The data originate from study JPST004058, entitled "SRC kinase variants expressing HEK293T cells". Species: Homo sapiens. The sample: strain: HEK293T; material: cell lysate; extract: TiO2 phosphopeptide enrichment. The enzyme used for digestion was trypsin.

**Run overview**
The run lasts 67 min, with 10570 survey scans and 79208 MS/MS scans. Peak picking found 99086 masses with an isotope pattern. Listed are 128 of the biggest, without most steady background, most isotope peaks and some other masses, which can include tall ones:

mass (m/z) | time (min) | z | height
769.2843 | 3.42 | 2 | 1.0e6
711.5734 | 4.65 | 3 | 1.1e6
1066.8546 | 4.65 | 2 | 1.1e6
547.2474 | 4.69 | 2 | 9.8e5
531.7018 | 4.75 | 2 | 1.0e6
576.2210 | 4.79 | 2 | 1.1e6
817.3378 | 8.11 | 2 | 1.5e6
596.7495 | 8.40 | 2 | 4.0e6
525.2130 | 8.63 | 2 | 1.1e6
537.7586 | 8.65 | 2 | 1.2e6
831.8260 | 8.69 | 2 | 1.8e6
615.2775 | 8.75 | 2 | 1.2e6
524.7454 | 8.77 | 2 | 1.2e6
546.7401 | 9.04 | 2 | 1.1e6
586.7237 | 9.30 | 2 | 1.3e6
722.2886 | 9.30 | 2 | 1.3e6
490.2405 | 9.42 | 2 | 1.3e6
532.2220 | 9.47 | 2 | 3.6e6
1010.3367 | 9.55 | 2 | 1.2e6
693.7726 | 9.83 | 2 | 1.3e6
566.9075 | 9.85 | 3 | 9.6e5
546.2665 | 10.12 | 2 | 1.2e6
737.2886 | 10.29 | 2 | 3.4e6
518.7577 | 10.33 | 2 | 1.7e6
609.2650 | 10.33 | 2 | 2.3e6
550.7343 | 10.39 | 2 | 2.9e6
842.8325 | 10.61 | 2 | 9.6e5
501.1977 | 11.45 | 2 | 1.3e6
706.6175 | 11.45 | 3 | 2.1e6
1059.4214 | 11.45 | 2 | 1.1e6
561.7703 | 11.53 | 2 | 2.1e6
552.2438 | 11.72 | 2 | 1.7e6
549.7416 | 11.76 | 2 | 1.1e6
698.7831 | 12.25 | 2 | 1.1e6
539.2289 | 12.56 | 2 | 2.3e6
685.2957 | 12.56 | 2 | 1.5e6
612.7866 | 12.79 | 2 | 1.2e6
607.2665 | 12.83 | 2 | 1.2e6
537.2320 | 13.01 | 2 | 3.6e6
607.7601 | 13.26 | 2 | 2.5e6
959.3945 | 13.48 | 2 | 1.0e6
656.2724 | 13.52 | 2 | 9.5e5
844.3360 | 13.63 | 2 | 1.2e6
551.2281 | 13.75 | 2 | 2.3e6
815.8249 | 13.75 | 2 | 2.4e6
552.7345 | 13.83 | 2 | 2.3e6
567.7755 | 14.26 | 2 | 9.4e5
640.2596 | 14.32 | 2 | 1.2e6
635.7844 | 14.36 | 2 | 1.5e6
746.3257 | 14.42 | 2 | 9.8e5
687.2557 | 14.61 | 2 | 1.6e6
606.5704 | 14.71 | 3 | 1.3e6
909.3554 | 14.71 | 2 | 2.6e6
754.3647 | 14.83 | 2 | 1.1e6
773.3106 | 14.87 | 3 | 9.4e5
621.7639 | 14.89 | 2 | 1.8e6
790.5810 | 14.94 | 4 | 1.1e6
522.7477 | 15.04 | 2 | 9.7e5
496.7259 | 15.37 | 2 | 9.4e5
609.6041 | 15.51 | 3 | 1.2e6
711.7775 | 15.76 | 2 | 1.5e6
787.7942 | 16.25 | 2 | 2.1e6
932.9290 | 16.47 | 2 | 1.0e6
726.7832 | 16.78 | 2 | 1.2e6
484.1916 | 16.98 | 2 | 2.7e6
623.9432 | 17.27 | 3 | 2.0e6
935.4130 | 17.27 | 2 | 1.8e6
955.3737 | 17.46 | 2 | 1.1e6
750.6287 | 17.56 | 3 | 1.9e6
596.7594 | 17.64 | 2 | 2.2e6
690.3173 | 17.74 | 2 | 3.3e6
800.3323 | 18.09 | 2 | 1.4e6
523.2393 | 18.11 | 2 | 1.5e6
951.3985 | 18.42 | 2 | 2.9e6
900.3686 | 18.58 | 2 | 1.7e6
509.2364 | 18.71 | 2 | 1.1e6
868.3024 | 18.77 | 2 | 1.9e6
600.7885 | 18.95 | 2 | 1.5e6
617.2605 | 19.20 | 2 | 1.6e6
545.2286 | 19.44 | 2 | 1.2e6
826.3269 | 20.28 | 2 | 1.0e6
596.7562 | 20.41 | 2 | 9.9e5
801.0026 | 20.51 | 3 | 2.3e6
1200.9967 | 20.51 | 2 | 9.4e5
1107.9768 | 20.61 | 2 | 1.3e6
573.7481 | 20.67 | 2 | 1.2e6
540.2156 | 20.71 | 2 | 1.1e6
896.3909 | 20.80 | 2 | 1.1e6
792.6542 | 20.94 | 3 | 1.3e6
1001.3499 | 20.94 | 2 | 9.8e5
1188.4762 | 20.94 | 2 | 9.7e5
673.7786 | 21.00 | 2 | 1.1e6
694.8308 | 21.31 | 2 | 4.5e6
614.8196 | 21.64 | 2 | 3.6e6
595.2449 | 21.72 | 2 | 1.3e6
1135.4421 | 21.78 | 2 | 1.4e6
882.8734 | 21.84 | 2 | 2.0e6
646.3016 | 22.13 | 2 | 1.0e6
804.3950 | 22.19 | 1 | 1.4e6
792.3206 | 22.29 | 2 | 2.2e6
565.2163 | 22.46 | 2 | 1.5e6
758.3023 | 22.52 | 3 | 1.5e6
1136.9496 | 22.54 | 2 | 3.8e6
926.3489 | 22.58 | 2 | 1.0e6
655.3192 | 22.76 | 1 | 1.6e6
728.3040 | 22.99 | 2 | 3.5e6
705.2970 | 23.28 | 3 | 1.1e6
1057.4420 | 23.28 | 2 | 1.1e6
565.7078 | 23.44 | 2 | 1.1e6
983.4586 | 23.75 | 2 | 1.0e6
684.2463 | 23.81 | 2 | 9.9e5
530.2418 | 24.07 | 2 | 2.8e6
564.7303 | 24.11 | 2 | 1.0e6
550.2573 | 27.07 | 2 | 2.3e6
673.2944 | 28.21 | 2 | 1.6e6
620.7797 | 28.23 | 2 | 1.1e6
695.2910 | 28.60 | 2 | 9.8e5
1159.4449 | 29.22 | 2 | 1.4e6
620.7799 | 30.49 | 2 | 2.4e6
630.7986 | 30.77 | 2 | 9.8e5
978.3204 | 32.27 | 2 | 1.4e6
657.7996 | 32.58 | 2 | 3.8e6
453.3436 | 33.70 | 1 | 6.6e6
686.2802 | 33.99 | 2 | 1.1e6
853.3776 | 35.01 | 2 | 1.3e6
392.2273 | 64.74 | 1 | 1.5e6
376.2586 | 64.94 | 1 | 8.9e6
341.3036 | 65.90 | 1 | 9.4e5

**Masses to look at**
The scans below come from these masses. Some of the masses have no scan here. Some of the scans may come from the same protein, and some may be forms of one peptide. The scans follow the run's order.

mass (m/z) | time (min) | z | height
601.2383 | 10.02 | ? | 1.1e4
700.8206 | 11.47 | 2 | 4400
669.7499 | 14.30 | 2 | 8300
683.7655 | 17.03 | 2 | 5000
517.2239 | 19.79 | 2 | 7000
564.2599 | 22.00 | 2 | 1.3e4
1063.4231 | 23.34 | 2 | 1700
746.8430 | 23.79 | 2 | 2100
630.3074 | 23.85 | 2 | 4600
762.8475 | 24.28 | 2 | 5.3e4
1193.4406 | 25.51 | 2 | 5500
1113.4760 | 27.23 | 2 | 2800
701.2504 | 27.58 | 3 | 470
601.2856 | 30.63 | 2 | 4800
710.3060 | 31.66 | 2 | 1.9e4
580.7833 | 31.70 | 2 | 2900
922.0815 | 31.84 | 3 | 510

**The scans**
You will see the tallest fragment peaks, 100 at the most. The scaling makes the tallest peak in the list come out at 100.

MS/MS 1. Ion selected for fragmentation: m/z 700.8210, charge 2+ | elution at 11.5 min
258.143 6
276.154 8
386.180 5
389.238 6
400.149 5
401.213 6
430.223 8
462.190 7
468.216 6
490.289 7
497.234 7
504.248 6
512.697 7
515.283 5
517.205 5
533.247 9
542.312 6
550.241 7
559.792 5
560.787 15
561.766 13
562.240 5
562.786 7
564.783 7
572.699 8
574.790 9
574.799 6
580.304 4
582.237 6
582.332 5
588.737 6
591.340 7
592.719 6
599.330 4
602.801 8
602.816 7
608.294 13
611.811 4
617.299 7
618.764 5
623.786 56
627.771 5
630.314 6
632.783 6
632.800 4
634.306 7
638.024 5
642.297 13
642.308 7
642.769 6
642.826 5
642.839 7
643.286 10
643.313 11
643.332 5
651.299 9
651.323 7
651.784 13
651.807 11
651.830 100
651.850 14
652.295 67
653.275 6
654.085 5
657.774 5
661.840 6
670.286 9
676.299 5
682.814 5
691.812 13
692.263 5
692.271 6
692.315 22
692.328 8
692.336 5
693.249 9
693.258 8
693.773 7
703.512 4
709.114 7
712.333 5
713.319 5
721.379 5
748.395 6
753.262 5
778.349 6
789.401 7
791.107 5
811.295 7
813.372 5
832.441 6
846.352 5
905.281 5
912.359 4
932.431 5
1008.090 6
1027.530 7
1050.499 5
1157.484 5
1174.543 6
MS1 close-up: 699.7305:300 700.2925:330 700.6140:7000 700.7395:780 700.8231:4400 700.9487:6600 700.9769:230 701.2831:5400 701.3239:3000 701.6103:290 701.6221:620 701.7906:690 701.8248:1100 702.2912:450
Proposed peptide: PSNSKS(ph)ETTLEK
P(correct): 70%
Lower-ranked matches: PSNS(ph)KSETTLEK (25%)
The site of the modification is ambiguous.
Protein: Centrosomal protein of 55 kDa (CEP55, Q53EZ4)
Peak annotations for the first candidate: [(651.830, "p-H3PO4++"), (652.295, "y11++"), (692.315, "p-NH3++"), (691.812, "p-H2O++"), (643.286, "y11-H2O++"), (276.154, "y2"), (497.234, "b5-NH3"), (490.289, "y4"), (591.340, "y5"), (789.401, "y7-H3PO4"), (258.143, "y2-H2O"), (389.238, "y3"), (813.372, "b8-H3PO4"), (559.792, "y10-H3PO4++"), (627.771, "b11++"), (712.333, "b7-H3PO4"), (618.764, "b11-H2O++")]

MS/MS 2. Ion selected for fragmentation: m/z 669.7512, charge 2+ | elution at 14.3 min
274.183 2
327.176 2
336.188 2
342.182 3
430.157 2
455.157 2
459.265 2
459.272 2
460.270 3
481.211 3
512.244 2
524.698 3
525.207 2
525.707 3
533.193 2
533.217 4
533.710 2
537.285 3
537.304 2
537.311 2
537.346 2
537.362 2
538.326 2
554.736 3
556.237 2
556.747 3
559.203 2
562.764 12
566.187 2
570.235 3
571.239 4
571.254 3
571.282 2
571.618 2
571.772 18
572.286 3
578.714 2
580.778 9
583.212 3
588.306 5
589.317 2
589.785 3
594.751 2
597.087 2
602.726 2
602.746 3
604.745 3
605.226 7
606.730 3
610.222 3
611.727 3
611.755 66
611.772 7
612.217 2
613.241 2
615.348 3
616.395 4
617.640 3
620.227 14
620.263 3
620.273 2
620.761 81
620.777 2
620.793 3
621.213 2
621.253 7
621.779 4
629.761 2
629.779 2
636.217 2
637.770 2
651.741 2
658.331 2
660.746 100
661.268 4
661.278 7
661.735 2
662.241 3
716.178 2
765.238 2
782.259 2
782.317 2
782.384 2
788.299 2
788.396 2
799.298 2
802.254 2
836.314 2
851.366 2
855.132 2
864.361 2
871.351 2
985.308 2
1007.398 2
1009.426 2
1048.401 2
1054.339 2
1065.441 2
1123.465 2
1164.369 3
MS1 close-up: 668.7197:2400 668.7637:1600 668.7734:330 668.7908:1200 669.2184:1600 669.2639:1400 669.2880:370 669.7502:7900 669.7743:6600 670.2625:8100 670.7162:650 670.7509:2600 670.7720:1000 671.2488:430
Proposed peptide: ERS(ph)MS(ph)ENAVR
P(correct): 99%
Lower-ranked matches: n/a
Protein: Isoform 2 of Mitochondrial fission factor (MFF, Q9GZY8-2) (or a close relative)
Peak annotations: [(660.746, "p-H2O++"), (620.761, "p-H3PO4++"), (605.226, "y9++"), (588.306, "y5"), (1164.369, "b9"), (556.237, "y9-H3PO4++"), (571.282, "y5-NH3"), (274.183, "y2"), (533.710, "b9-H3PO4++"), (459.265, "y4"), (782.259, "b6-H3PO4")]

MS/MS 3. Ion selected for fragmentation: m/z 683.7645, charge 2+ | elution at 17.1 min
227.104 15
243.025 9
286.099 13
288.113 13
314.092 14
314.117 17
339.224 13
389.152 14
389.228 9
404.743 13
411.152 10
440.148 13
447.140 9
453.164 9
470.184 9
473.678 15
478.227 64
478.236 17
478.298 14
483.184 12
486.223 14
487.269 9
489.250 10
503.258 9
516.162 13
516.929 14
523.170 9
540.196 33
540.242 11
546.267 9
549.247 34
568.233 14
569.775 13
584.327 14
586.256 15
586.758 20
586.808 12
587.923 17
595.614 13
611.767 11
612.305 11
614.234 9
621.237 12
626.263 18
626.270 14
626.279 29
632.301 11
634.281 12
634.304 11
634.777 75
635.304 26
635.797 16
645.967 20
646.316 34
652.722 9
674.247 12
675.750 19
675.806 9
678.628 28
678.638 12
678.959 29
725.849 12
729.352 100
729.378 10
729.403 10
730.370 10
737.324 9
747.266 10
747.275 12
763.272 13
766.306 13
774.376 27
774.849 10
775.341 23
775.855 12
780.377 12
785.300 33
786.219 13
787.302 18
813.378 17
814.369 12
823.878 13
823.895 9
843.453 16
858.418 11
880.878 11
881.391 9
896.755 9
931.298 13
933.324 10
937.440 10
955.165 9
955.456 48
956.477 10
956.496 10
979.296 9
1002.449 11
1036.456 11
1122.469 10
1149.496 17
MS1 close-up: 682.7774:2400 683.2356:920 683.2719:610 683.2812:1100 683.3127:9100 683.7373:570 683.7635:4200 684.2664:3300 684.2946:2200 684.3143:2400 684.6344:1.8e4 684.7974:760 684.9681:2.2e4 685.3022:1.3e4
Proposed peptide: DS(ph)EPEPEDNVR
P(correct): 99%
Lower-ranked matches: n/a
Protein: 5'-3' exoribonuclease 2 (XRN2, Q9H0D6)
Peak annotations: [(729.352, "y6"), (634.777, "p-H3PO4++"), (478.227, "y8++"), (955.456, "y8"), (540.196, "b5-H3PO4"), (632.301, "y5"), (937.440, "y8-H2O"), (411.152, "b4-H3PO4"), (979.296, "b8"), (503.258, "y4")]

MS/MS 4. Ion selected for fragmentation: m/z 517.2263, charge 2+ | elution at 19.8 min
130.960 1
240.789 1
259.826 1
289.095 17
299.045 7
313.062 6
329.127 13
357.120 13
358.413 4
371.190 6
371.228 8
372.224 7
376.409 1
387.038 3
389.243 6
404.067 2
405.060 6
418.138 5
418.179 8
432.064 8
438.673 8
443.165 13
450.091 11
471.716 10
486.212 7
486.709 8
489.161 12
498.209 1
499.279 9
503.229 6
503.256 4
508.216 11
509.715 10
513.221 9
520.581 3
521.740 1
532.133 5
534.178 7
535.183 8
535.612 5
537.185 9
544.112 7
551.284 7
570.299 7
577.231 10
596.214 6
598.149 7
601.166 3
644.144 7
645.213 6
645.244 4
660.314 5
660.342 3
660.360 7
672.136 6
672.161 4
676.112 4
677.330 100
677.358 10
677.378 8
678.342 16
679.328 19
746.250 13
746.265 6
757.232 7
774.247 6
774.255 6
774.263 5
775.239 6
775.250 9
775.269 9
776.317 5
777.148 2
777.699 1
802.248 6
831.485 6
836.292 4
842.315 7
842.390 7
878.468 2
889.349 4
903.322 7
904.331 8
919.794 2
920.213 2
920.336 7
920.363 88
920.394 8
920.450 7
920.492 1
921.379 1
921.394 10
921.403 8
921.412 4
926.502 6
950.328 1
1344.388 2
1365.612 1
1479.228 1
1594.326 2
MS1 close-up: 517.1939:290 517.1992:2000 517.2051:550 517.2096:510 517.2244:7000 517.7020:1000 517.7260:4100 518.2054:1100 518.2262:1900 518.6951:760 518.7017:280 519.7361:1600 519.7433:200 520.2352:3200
Proposed peptide: LY(ph)C(cam)QELK
P(correct): 85%
Lower-ranked matches: other (15%)
Protein: Guanine nucleotide-binding protein-like 3 (GNL3, Q9BVP2)
Peak annotations: [(677.330, "y5"), (920.363, "y6"), (329.127, "a2"), (357.120, "b2"), (489.161, "a3"), (371.228, "y3-H2O"), (757.232, "b5-NH3"), (774.255, "b5"), (645.213, "b4"), (746.265, "a5"), (389.243, "y3"), (418.138, "int(C(cam)QE)")]

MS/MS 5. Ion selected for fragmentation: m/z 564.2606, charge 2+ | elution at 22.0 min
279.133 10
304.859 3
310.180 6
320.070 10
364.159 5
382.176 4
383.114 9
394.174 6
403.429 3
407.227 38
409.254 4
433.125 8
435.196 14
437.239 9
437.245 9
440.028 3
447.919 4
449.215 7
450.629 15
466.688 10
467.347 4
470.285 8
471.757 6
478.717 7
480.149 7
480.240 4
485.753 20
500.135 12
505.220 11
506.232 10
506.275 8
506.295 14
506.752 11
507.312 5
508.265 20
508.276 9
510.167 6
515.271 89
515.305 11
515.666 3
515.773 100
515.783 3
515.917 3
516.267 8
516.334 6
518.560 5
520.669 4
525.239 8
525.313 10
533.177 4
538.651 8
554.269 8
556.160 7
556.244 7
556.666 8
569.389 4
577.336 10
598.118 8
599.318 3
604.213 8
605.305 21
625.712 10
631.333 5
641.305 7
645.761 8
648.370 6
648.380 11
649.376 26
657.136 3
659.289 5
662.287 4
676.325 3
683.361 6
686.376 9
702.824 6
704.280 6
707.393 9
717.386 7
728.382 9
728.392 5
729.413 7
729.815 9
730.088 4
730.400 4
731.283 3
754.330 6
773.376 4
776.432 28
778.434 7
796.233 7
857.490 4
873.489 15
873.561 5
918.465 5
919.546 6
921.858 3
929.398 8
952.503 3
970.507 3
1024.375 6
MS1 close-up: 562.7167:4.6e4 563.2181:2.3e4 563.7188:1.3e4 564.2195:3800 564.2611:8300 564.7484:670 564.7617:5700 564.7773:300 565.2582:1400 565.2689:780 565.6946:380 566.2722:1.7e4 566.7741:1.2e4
Proposed peptide: SS(ph)PQAAVPYK
P(correct): 95%
Lower-ranked matches: n/a
Protein: Activity-dependent neuroprotector homeobox protein (ADNP, Q9H2P0)
Peak annotations: [(515.773, "p-H3PO4++ 13C"), (515.271, "p-H3PO4++"), (407.227, "y3"), (776.432, "y7"), (873.489, "y8"), (506.295, "y4"), (577.336, "y5"), (437.245, "y8++"), (604.213, "b6-H2O"), (480.149, "b4"), (310.180, "y2"), (648.370, "y6"), (471.757, "y9-H3PO4++"), (631.333, "y6-NH3"), (382.176, "b4-H3PO4"), (533.177, "b5-H2O")]

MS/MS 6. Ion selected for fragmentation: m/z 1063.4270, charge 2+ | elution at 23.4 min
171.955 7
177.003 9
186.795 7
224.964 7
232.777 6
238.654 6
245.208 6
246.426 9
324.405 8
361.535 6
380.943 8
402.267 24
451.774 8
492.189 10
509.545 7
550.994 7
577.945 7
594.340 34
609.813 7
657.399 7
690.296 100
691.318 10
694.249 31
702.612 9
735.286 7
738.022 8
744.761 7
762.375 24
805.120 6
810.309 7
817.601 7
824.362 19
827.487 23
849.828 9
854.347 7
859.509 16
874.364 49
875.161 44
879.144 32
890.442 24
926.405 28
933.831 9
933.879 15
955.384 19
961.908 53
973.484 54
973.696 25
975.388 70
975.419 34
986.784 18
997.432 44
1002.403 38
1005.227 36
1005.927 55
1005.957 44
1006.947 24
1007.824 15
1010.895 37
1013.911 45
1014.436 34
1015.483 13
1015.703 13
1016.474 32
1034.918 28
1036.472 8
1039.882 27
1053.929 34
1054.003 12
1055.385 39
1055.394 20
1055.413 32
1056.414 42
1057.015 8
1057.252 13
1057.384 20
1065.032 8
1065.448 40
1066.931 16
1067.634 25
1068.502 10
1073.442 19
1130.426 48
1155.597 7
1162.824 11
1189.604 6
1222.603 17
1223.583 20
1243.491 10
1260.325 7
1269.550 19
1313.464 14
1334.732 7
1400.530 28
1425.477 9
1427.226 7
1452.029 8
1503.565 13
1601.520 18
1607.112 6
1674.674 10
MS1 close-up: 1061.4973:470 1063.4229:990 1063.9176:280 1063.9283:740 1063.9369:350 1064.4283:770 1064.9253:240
Proposed peptide: KPVTVS(ph)PTT(ph)PTS(ph)PTEGEAS
P(correct): 40%
Lower-ranked matches: other (60%)
Protein: Cytoplasmic dynein 1 light intermediate chain 1 (DYNC1LI1, Q9Y6G9), if the peptide is right
Peak annotations: [(690.296, "y7"), (975.388, "b17++"), (973.484, "b9-H3PO4"), (961.908, "b18-H3PO4++"), (1002.403, "b18-NH3++"), (1010.895, "b18++"), (1014.436, "p-H3PO4++"), (926.405, "b17-H3PO4++"), (890.442, "b8"), (1055.394, "y10"), (1269.550, "b11"), (1601.520, "y14"), (492.189, "y5")]

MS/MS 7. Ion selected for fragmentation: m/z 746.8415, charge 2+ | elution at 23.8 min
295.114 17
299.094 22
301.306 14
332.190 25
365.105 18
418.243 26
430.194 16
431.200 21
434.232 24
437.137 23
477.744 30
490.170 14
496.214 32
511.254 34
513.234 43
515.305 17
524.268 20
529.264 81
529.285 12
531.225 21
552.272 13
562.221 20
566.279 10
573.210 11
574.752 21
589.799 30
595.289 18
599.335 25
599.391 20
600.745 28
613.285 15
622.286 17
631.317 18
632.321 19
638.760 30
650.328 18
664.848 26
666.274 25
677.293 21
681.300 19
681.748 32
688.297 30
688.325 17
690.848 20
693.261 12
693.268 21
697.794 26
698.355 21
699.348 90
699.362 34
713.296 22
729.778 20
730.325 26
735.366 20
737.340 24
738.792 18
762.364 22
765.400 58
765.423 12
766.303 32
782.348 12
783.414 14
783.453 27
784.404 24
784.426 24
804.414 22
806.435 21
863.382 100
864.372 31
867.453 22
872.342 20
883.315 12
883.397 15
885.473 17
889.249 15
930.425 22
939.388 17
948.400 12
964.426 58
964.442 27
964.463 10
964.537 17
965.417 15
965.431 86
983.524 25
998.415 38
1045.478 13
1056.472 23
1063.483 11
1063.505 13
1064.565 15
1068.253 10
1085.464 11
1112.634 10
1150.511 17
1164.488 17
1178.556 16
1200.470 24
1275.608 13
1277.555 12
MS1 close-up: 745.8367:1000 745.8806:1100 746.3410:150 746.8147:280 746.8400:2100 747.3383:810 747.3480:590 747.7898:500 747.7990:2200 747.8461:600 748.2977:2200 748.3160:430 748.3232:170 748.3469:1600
Proposed peptide: NDSLVTPS(ph)PQQAR
P(correct): 90%
Lower-ranked matches: n/a
Protein: Isoform 2 of Mitochondrial fission factor (MFF, Q9GZY8-2)
Peak annotations: [(863.382, "y7"), (529.264, "b5"), (765.400, "y7-H3PO4"), (964.426, "y8"), (511.254, "b5-H2O"), (599.335, "y5"), (430.194, "b4"), (613.285, "b6-NH3"), (1045.478, "y9-H2O"), (1063.483, "y9")]

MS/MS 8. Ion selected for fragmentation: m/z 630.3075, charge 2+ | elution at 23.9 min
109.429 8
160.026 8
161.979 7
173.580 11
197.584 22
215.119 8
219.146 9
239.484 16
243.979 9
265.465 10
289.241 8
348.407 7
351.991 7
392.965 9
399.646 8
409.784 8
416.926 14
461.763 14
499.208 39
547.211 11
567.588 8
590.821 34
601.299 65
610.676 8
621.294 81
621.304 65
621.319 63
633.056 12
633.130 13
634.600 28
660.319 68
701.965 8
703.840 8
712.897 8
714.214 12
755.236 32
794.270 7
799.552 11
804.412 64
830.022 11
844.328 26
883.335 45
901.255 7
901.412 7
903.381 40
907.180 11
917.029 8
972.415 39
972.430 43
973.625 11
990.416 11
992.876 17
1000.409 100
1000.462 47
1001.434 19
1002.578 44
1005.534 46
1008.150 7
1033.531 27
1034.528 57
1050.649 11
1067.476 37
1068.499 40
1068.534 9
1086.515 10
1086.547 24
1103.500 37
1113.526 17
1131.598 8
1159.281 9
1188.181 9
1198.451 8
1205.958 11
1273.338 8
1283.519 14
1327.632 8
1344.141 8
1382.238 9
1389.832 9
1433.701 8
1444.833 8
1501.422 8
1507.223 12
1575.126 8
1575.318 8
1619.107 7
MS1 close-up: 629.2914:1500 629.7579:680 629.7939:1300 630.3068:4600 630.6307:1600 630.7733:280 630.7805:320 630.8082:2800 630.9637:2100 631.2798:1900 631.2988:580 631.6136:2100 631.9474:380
Proposed peptide: RLSEDY(ph)GVLK
P(correct): 99%
Lower-ranked matches: n/a
Protein: Peroxiredoxin-2 (PRDX2, P32119)
Peak annotations: [(1000.409, "b8"), (601.299, "b5"), (621.304, "p-H2O++"), (883.335, "b7-H2O"), (903.381, "y7"), (972.415, "y8-H2O"), (1103.500, "y9"), (844.328, "b6"), (990.416, "y8")]

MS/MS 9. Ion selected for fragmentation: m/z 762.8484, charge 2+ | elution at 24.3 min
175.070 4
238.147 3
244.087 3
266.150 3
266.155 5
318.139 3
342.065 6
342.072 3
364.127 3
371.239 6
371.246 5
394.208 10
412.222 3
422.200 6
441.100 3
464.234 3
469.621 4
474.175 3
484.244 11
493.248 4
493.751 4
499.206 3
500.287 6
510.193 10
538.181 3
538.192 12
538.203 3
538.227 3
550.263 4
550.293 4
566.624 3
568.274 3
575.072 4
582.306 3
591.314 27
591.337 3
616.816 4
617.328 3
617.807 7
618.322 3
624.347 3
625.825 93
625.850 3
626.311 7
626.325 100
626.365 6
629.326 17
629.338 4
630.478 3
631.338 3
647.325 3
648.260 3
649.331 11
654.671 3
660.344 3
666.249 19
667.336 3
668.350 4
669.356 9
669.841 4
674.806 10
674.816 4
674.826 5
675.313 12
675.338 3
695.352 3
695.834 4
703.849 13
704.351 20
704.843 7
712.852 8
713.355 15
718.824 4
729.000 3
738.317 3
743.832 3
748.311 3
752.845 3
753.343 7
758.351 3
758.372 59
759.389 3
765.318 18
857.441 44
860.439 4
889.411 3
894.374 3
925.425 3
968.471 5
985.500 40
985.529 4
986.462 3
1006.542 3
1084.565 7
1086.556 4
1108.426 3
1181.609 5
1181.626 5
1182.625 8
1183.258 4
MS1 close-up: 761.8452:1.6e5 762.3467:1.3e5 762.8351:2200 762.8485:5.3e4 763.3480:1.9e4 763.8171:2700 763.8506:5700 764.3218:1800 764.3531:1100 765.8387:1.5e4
Proposed peptide: none found

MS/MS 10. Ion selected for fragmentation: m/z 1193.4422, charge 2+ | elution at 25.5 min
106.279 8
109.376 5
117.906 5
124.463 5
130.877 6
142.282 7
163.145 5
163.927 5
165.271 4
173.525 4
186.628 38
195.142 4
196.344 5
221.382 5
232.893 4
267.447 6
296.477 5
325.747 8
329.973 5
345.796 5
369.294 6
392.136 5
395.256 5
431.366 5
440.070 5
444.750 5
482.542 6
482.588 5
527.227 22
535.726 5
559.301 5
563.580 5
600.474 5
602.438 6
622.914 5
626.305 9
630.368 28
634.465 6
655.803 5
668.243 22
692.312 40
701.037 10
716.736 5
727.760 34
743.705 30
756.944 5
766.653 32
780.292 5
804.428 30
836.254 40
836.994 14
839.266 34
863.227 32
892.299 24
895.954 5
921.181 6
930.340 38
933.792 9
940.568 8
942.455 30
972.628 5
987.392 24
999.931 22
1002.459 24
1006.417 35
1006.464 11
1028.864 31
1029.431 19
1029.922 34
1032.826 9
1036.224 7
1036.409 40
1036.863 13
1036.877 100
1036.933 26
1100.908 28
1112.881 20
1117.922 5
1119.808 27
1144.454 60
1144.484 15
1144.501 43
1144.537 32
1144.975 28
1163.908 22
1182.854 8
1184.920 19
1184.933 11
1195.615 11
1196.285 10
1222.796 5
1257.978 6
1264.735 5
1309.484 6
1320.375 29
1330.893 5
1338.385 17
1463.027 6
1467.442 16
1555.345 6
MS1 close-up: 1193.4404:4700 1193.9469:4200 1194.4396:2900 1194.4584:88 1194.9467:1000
Proposed peptide: WQPDTEEEY(ph)EDSS(ph)GNVVNK
P(correct): 20%
Lower-ranked matches: WQPDTEEEY(ph)EDS(ph)SGNVVNK (15%); WQPDT(ph)EEEY(ph)EDSSGNVVNK (10%); WQPDTEEEYEDS(ph)S(ph)GNVVNK (10%); other (45%)
The site of the modification is ambiguous.
Protein: Splicing factor 3A subunit 3 (SF3A3, Q12874), if the peptide is right
Peak annotations for the first candidate: [(1144.454, "p-H3PO4++"), (930.340, "y15++"), (630.368, "y6"), (987.392, "y17-H3PO4++"), (527.227, "b4"), (1184.933, "p-NH3++")]

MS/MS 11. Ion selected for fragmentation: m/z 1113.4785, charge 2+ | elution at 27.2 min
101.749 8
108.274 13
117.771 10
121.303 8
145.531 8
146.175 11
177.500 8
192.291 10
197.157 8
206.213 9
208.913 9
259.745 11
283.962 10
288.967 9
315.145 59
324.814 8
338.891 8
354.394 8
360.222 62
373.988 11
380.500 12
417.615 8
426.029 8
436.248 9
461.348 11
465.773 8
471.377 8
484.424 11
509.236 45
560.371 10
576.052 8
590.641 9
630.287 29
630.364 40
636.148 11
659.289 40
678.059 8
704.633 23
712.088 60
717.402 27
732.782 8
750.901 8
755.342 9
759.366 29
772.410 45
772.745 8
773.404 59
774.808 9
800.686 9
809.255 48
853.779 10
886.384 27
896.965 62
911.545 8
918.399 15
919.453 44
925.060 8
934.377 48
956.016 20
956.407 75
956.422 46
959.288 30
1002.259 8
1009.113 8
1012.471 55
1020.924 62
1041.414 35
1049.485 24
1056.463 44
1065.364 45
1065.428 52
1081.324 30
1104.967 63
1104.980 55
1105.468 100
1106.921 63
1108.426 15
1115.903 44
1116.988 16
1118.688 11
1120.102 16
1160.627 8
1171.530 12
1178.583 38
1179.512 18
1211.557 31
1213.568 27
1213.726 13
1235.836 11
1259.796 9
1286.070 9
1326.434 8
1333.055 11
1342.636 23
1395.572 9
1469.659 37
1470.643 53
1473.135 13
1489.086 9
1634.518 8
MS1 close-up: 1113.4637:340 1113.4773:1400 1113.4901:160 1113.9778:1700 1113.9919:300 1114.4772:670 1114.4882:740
Proposed peptide: WQPDTEEEYEDSSGNVVNK
P(correct): 90%
Lower-ranked matches: n/a
Protein: Splicing factor 3A subunit 3 (SF3A3, Q12874)
Peak annotations: [(1105.468, "p-NH3++ 13C"), (956.407, "y17++"), (1104.967, "p-NH3++"), (360.222, "y3"), (315.145, "b2"), (919.453, "y9"), (630.364, "y6"), (1469.659, "y13"), (1211.557, "y11"), (717.402, "y7")]

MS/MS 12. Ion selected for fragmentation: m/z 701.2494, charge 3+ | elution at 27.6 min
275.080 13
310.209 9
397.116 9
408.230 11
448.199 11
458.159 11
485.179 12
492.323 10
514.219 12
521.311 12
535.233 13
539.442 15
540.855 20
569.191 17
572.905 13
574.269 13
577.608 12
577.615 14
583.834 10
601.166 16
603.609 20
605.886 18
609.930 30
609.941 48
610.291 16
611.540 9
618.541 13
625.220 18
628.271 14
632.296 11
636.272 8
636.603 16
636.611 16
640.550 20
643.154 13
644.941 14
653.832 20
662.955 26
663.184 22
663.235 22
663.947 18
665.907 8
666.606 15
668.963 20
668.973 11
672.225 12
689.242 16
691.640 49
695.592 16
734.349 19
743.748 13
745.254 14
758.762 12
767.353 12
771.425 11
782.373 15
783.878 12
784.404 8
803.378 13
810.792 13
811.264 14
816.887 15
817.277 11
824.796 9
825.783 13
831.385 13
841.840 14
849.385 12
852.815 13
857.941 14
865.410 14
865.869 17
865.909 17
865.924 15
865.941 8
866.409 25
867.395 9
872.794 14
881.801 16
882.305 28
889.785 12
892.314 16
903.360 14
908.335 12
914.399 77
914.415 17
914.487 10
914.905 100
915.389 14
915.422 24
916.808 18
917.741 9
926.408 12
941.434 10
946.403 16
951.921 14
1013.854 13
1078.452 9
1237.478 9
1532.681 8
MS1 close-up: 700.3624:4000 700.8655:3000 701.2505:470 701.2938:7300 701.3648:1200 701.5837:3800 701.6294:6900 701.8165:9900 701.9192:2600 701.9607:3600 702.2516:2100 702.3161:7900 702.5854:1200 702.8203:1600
Proposed peptide: none found

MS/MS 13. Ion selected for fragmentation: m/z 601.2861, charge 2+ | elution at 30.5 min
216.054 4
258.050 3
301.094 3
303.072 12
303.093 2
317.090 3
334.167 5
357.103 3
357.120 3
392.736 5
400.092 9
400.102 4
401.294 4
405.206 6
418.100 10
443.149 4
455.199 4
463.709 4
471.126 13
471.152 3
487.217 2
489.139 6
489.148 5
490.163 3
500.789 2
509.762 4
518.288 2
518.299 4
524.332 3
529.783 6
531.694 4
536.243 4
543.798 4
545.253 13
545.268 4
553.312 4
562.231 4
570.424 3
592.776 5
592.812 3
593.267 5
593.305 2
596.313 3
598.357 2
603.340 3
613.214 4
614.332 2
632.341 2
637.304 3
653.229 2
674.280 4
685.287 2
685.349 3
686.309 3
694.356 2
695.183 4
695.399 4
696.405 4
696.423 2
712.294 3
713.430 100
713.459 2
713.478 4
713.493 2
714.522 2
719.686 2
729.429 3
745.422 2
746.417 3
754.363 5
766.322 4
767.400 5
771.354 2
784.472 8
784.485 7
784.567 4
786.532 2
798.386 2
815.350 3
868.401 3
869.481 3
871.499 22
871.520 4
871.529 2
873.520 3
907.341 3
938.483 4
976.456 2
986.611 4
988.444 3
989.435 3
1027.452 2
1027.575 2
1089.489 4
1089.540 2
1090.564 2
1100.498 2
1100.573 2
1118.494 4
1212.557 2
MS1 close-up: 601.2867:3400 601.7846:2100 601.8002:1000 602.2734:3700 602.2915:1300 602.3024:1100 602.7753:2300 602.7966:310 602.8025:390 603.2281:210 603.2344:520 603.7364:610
Proposed peptide: SY(ph)SAPQSLLR
P(correct): 95%
Lower-ranked matches: n/a
Protein: Zinc finger protein 865 (ZNF865, P0CJ78)
Peak annotations: [(713.430, "y6"), (871.499, "y8"), (471.126, "b4-H2O"), (303.072, "a2"), (418.100, "b3"), (400.092, "b3-H2O"), (784.472, "y7"), (489.139, "b4"), (392.736, "y7++"), (592.776, "p-NH3++"), (401.294, "y3"), (696.405, "y6-NH3"), (598.357, "y5-H2O"), (1027.452, "b9")]

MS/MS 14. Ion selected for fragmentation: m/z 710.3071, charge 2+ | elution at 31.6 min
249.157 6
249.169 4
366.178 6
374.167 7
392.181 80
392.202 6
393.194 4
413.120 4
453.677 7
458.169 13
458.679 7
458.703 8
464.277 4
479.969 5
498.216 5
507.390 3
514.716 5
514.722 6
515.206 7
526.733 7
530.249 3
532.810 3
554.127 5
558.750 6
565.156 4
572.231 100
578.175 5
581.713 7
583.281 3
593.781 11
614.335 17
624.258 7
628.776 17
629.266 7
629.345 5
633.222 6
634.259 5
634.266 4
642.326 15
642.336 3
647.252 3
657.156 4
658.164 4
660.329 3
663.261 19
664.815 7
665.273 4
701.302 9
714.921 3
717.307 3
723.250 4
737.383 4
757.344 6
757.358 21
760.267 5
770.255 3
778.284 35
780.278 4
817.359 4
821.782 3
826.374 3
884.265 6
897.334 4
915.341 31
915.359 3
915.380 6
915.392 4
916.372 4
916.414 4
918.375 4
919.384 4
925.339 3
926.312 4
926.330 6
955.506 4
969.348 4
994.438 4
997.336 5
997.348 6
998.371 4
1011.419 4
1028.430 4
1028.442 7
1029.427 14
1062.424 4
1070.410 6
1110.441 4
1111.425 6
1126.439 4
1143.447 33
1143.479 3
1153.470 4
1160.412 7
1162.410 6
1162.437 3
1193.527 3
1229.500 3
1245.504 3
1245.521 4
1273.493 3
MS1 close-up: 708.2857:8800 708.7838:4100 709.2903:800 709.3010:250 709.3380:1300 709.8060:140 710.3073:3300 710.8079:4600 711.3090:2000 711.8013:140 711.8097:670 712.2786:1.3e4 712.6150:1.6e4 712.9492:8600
Proposed peptide: YLDLHDC(cam)Y(ph)LK
P(correct): 99%
Lower-ranked matches: n/a
Protein: Splicing factor 3A subunit 3 (SF3A3, Q12874)
Peak annotations: [(572.231, "y8++"), (392.181, "b3"), (778.284, "y5"), (1143.447, "y8"), (915.341, "y6"), (757.358, "b6"), (663.261, "y4"), (628.776, "y9++"), (642.326, "b5"), (458.169, "y6++"), (701.302, "p-H2O++"), (374.167, "b3-H2O"), (1160.412, "b8"), (249.157, "a2"), (366.178, "int(DLH)"), (760.267, "y5-H2O"), (514.716, "y7++"), (897.334, "y6-H2O"), (1028.430, "y7"), (1126.439, "y8-NH3"), (1273.493, "b9"), (1245.504, "a9")]

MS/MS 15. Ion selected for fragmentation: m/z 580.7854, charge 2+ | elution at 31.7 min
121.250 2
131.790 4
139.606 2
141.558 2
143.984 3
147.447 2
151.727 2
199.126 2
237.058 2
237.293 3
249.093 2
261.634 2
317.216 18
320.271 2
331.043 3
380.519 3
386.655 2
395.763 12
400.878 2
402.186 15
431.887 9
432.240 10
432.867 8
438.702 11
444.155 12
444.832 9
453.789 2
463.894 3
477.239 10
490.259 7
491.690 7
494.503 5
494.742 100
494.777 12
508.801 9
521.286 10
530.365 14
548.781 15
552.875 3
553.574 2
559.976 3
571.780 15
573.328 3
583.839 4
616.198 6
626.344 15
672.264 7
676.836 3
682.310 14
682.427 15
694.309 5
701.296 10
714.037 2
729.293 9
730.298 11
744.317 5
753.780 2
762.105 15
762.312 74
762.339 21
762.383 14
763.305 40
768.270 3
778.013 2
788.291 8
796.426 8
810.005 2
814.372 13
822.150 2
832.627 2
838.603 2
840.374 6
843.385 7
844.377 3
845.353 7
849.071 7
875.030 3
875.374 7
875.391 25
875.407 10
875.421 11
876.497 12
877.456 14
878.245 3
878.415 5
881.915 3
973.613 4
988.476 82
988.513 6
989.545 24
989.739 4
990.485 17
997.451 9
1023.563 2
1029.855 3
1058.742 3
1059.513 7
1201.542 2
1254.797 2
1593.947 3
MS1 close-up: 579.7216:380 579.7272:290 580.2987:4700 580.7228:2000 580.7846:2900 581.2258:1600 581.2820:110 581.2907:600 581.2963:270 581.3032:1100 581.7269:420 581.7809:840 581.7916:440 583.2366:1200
Proposed peptide: TALIY(ph)SDGLK
P(correct): 99%
Lower-ranked matches: n/a
Protein: Kinetochore-associated protein 1 (KNTC1, P50748)
Peak annotations: [(494.742, "y8++"), (988.476, "y8"), (762.312, "y6"), (875.391, "y7"), (317.216, "y3"), (571.780, "p-H2O++"), (444.155, "int(IY(ph)S)"), (1059.513, "y9")]

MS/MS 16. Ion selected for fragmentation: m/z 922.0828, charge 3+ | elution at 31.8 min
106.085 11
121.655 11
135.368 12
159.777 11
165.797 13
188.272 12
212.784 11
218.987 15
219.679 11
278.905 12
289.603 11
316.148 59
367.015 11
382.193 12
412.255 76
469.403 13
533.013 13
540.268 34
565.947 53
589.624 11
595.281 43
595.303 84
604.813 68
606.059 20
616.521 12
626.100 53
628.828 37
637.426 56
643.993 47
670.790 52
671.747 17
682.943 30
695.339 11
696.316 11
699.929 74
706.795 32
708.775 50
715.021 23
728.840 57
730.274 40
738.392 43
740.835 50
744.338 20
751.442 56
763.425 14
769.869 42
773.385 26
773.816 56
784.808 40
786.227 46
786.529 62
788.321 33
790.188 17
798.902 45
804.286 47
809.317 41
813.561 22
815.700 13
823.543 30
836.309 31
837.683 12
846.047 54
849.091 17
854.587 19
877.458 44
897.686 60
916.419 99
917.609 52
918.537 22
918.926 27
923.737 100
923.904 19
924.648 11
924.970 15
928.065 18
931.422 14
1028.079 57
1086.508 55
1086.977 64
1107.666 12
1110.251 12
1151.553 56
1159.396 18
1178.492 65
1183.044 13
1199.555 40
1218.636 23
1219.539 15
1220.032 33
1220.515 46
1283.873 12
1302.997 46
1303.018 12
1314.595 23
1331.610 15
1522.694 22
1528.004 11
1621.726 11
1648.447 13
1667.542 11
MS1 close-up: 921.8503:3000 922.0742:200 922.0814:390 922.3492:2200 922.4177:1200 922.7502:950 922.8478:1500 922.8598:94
Proposed peptide: TEHQVPSSVSS(ph)PDDAMVS(ph)PLKPAPK
P(correct): 25%
Lower-ranked matches: TEHQVPSSVS(ph)SPDDAMVS(ph)PLKPAPK (10%); TEHQVPS(ph)SVSSPDDAMVS(ph)PLKPAPK (10%); TEHQVPSS(ph)VSSPDDAMVS(ph)PLKPAPK (10%); other (45%)
The site of the modification is ambiguous.
Protein: Cordon-bleu protein-like 1 (COBLL1, Q53SF7), if the peptide is right
Peak annotations for the first candidate: [(916.419, "p-NH3+++"), (412.255, "y4"), (773.816, "b14++"), (595.281, "b5"), (809.317, "b15++"), (773.385, "y14++"), (1218.636, "y11")]

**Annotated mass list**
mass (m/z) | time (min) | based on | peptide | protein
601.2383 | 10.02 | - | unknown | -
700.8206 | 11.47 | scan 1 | PSNSKS(ph)ETTLEK (site uncertain) | CEP55
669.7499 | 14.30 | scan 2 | ERS(ph)MS(ph)ENAVR | MFF (or a close relative)
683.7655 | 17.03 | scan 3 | DS(ph)EPEPEDNVR | XRN2
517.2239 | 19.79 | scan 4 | LY(ph)C(cam)QELK | GNL3
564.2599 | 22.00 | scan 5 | SS(ph)PQAAVPYK | ADNP
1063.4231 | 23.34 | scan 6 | KPVTVS(ph)PTT(ph)PTS(ph)PTEGEAS (only a guess) | DYNC1LI1, if the peptide is right
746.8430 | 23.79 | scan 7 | NDSLVTPS(ph)PQQAR | MFF
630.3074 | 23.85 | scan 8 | RLSEDY(ph)GVLK | PRDX2
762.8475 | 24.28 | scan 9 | unknown | -
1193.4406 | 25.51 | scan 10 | WQPDTEEEY(ph)EDSS(ph)GNVVNK (only a guess) | SF3A3, if the peptide is right
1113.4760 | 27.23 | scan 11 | WQPDTEEEYEDSSGNVVNK | SF3A3
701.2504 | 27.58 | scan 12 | unknown | -
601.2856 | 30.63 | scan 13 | SY(ph)SAPQSLLR | ZNF865
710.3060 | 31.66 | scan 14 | YLDLHDC(cam)Y(ph)LK | SF3A3
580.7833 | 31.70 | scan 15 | TALIY(ph)SDGLK | KNTC1
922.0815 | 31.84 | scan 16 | TEHQVPSSVSS(ph)PDDAMVS(ph)PLKPAPK (only a guess) | COBLL1, if the peptide is right

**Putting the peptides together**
- Scans 2 and 7: 2 peptides of Isoform 2 of Mitochondrial fission factor (MFF, Q9GZY8-2). These scans cover residues 127-136 and 144-156 of its 291 residues. 1 of the peptides could also come from a close relative.
- Scans 11 and 14: 2 peptides of Splicing factor 3A subunit 3 (SF3A3, Q12874). These scans cover residues 139-148 and 471-489 of its 501 residues. Scan 10 may belong here too.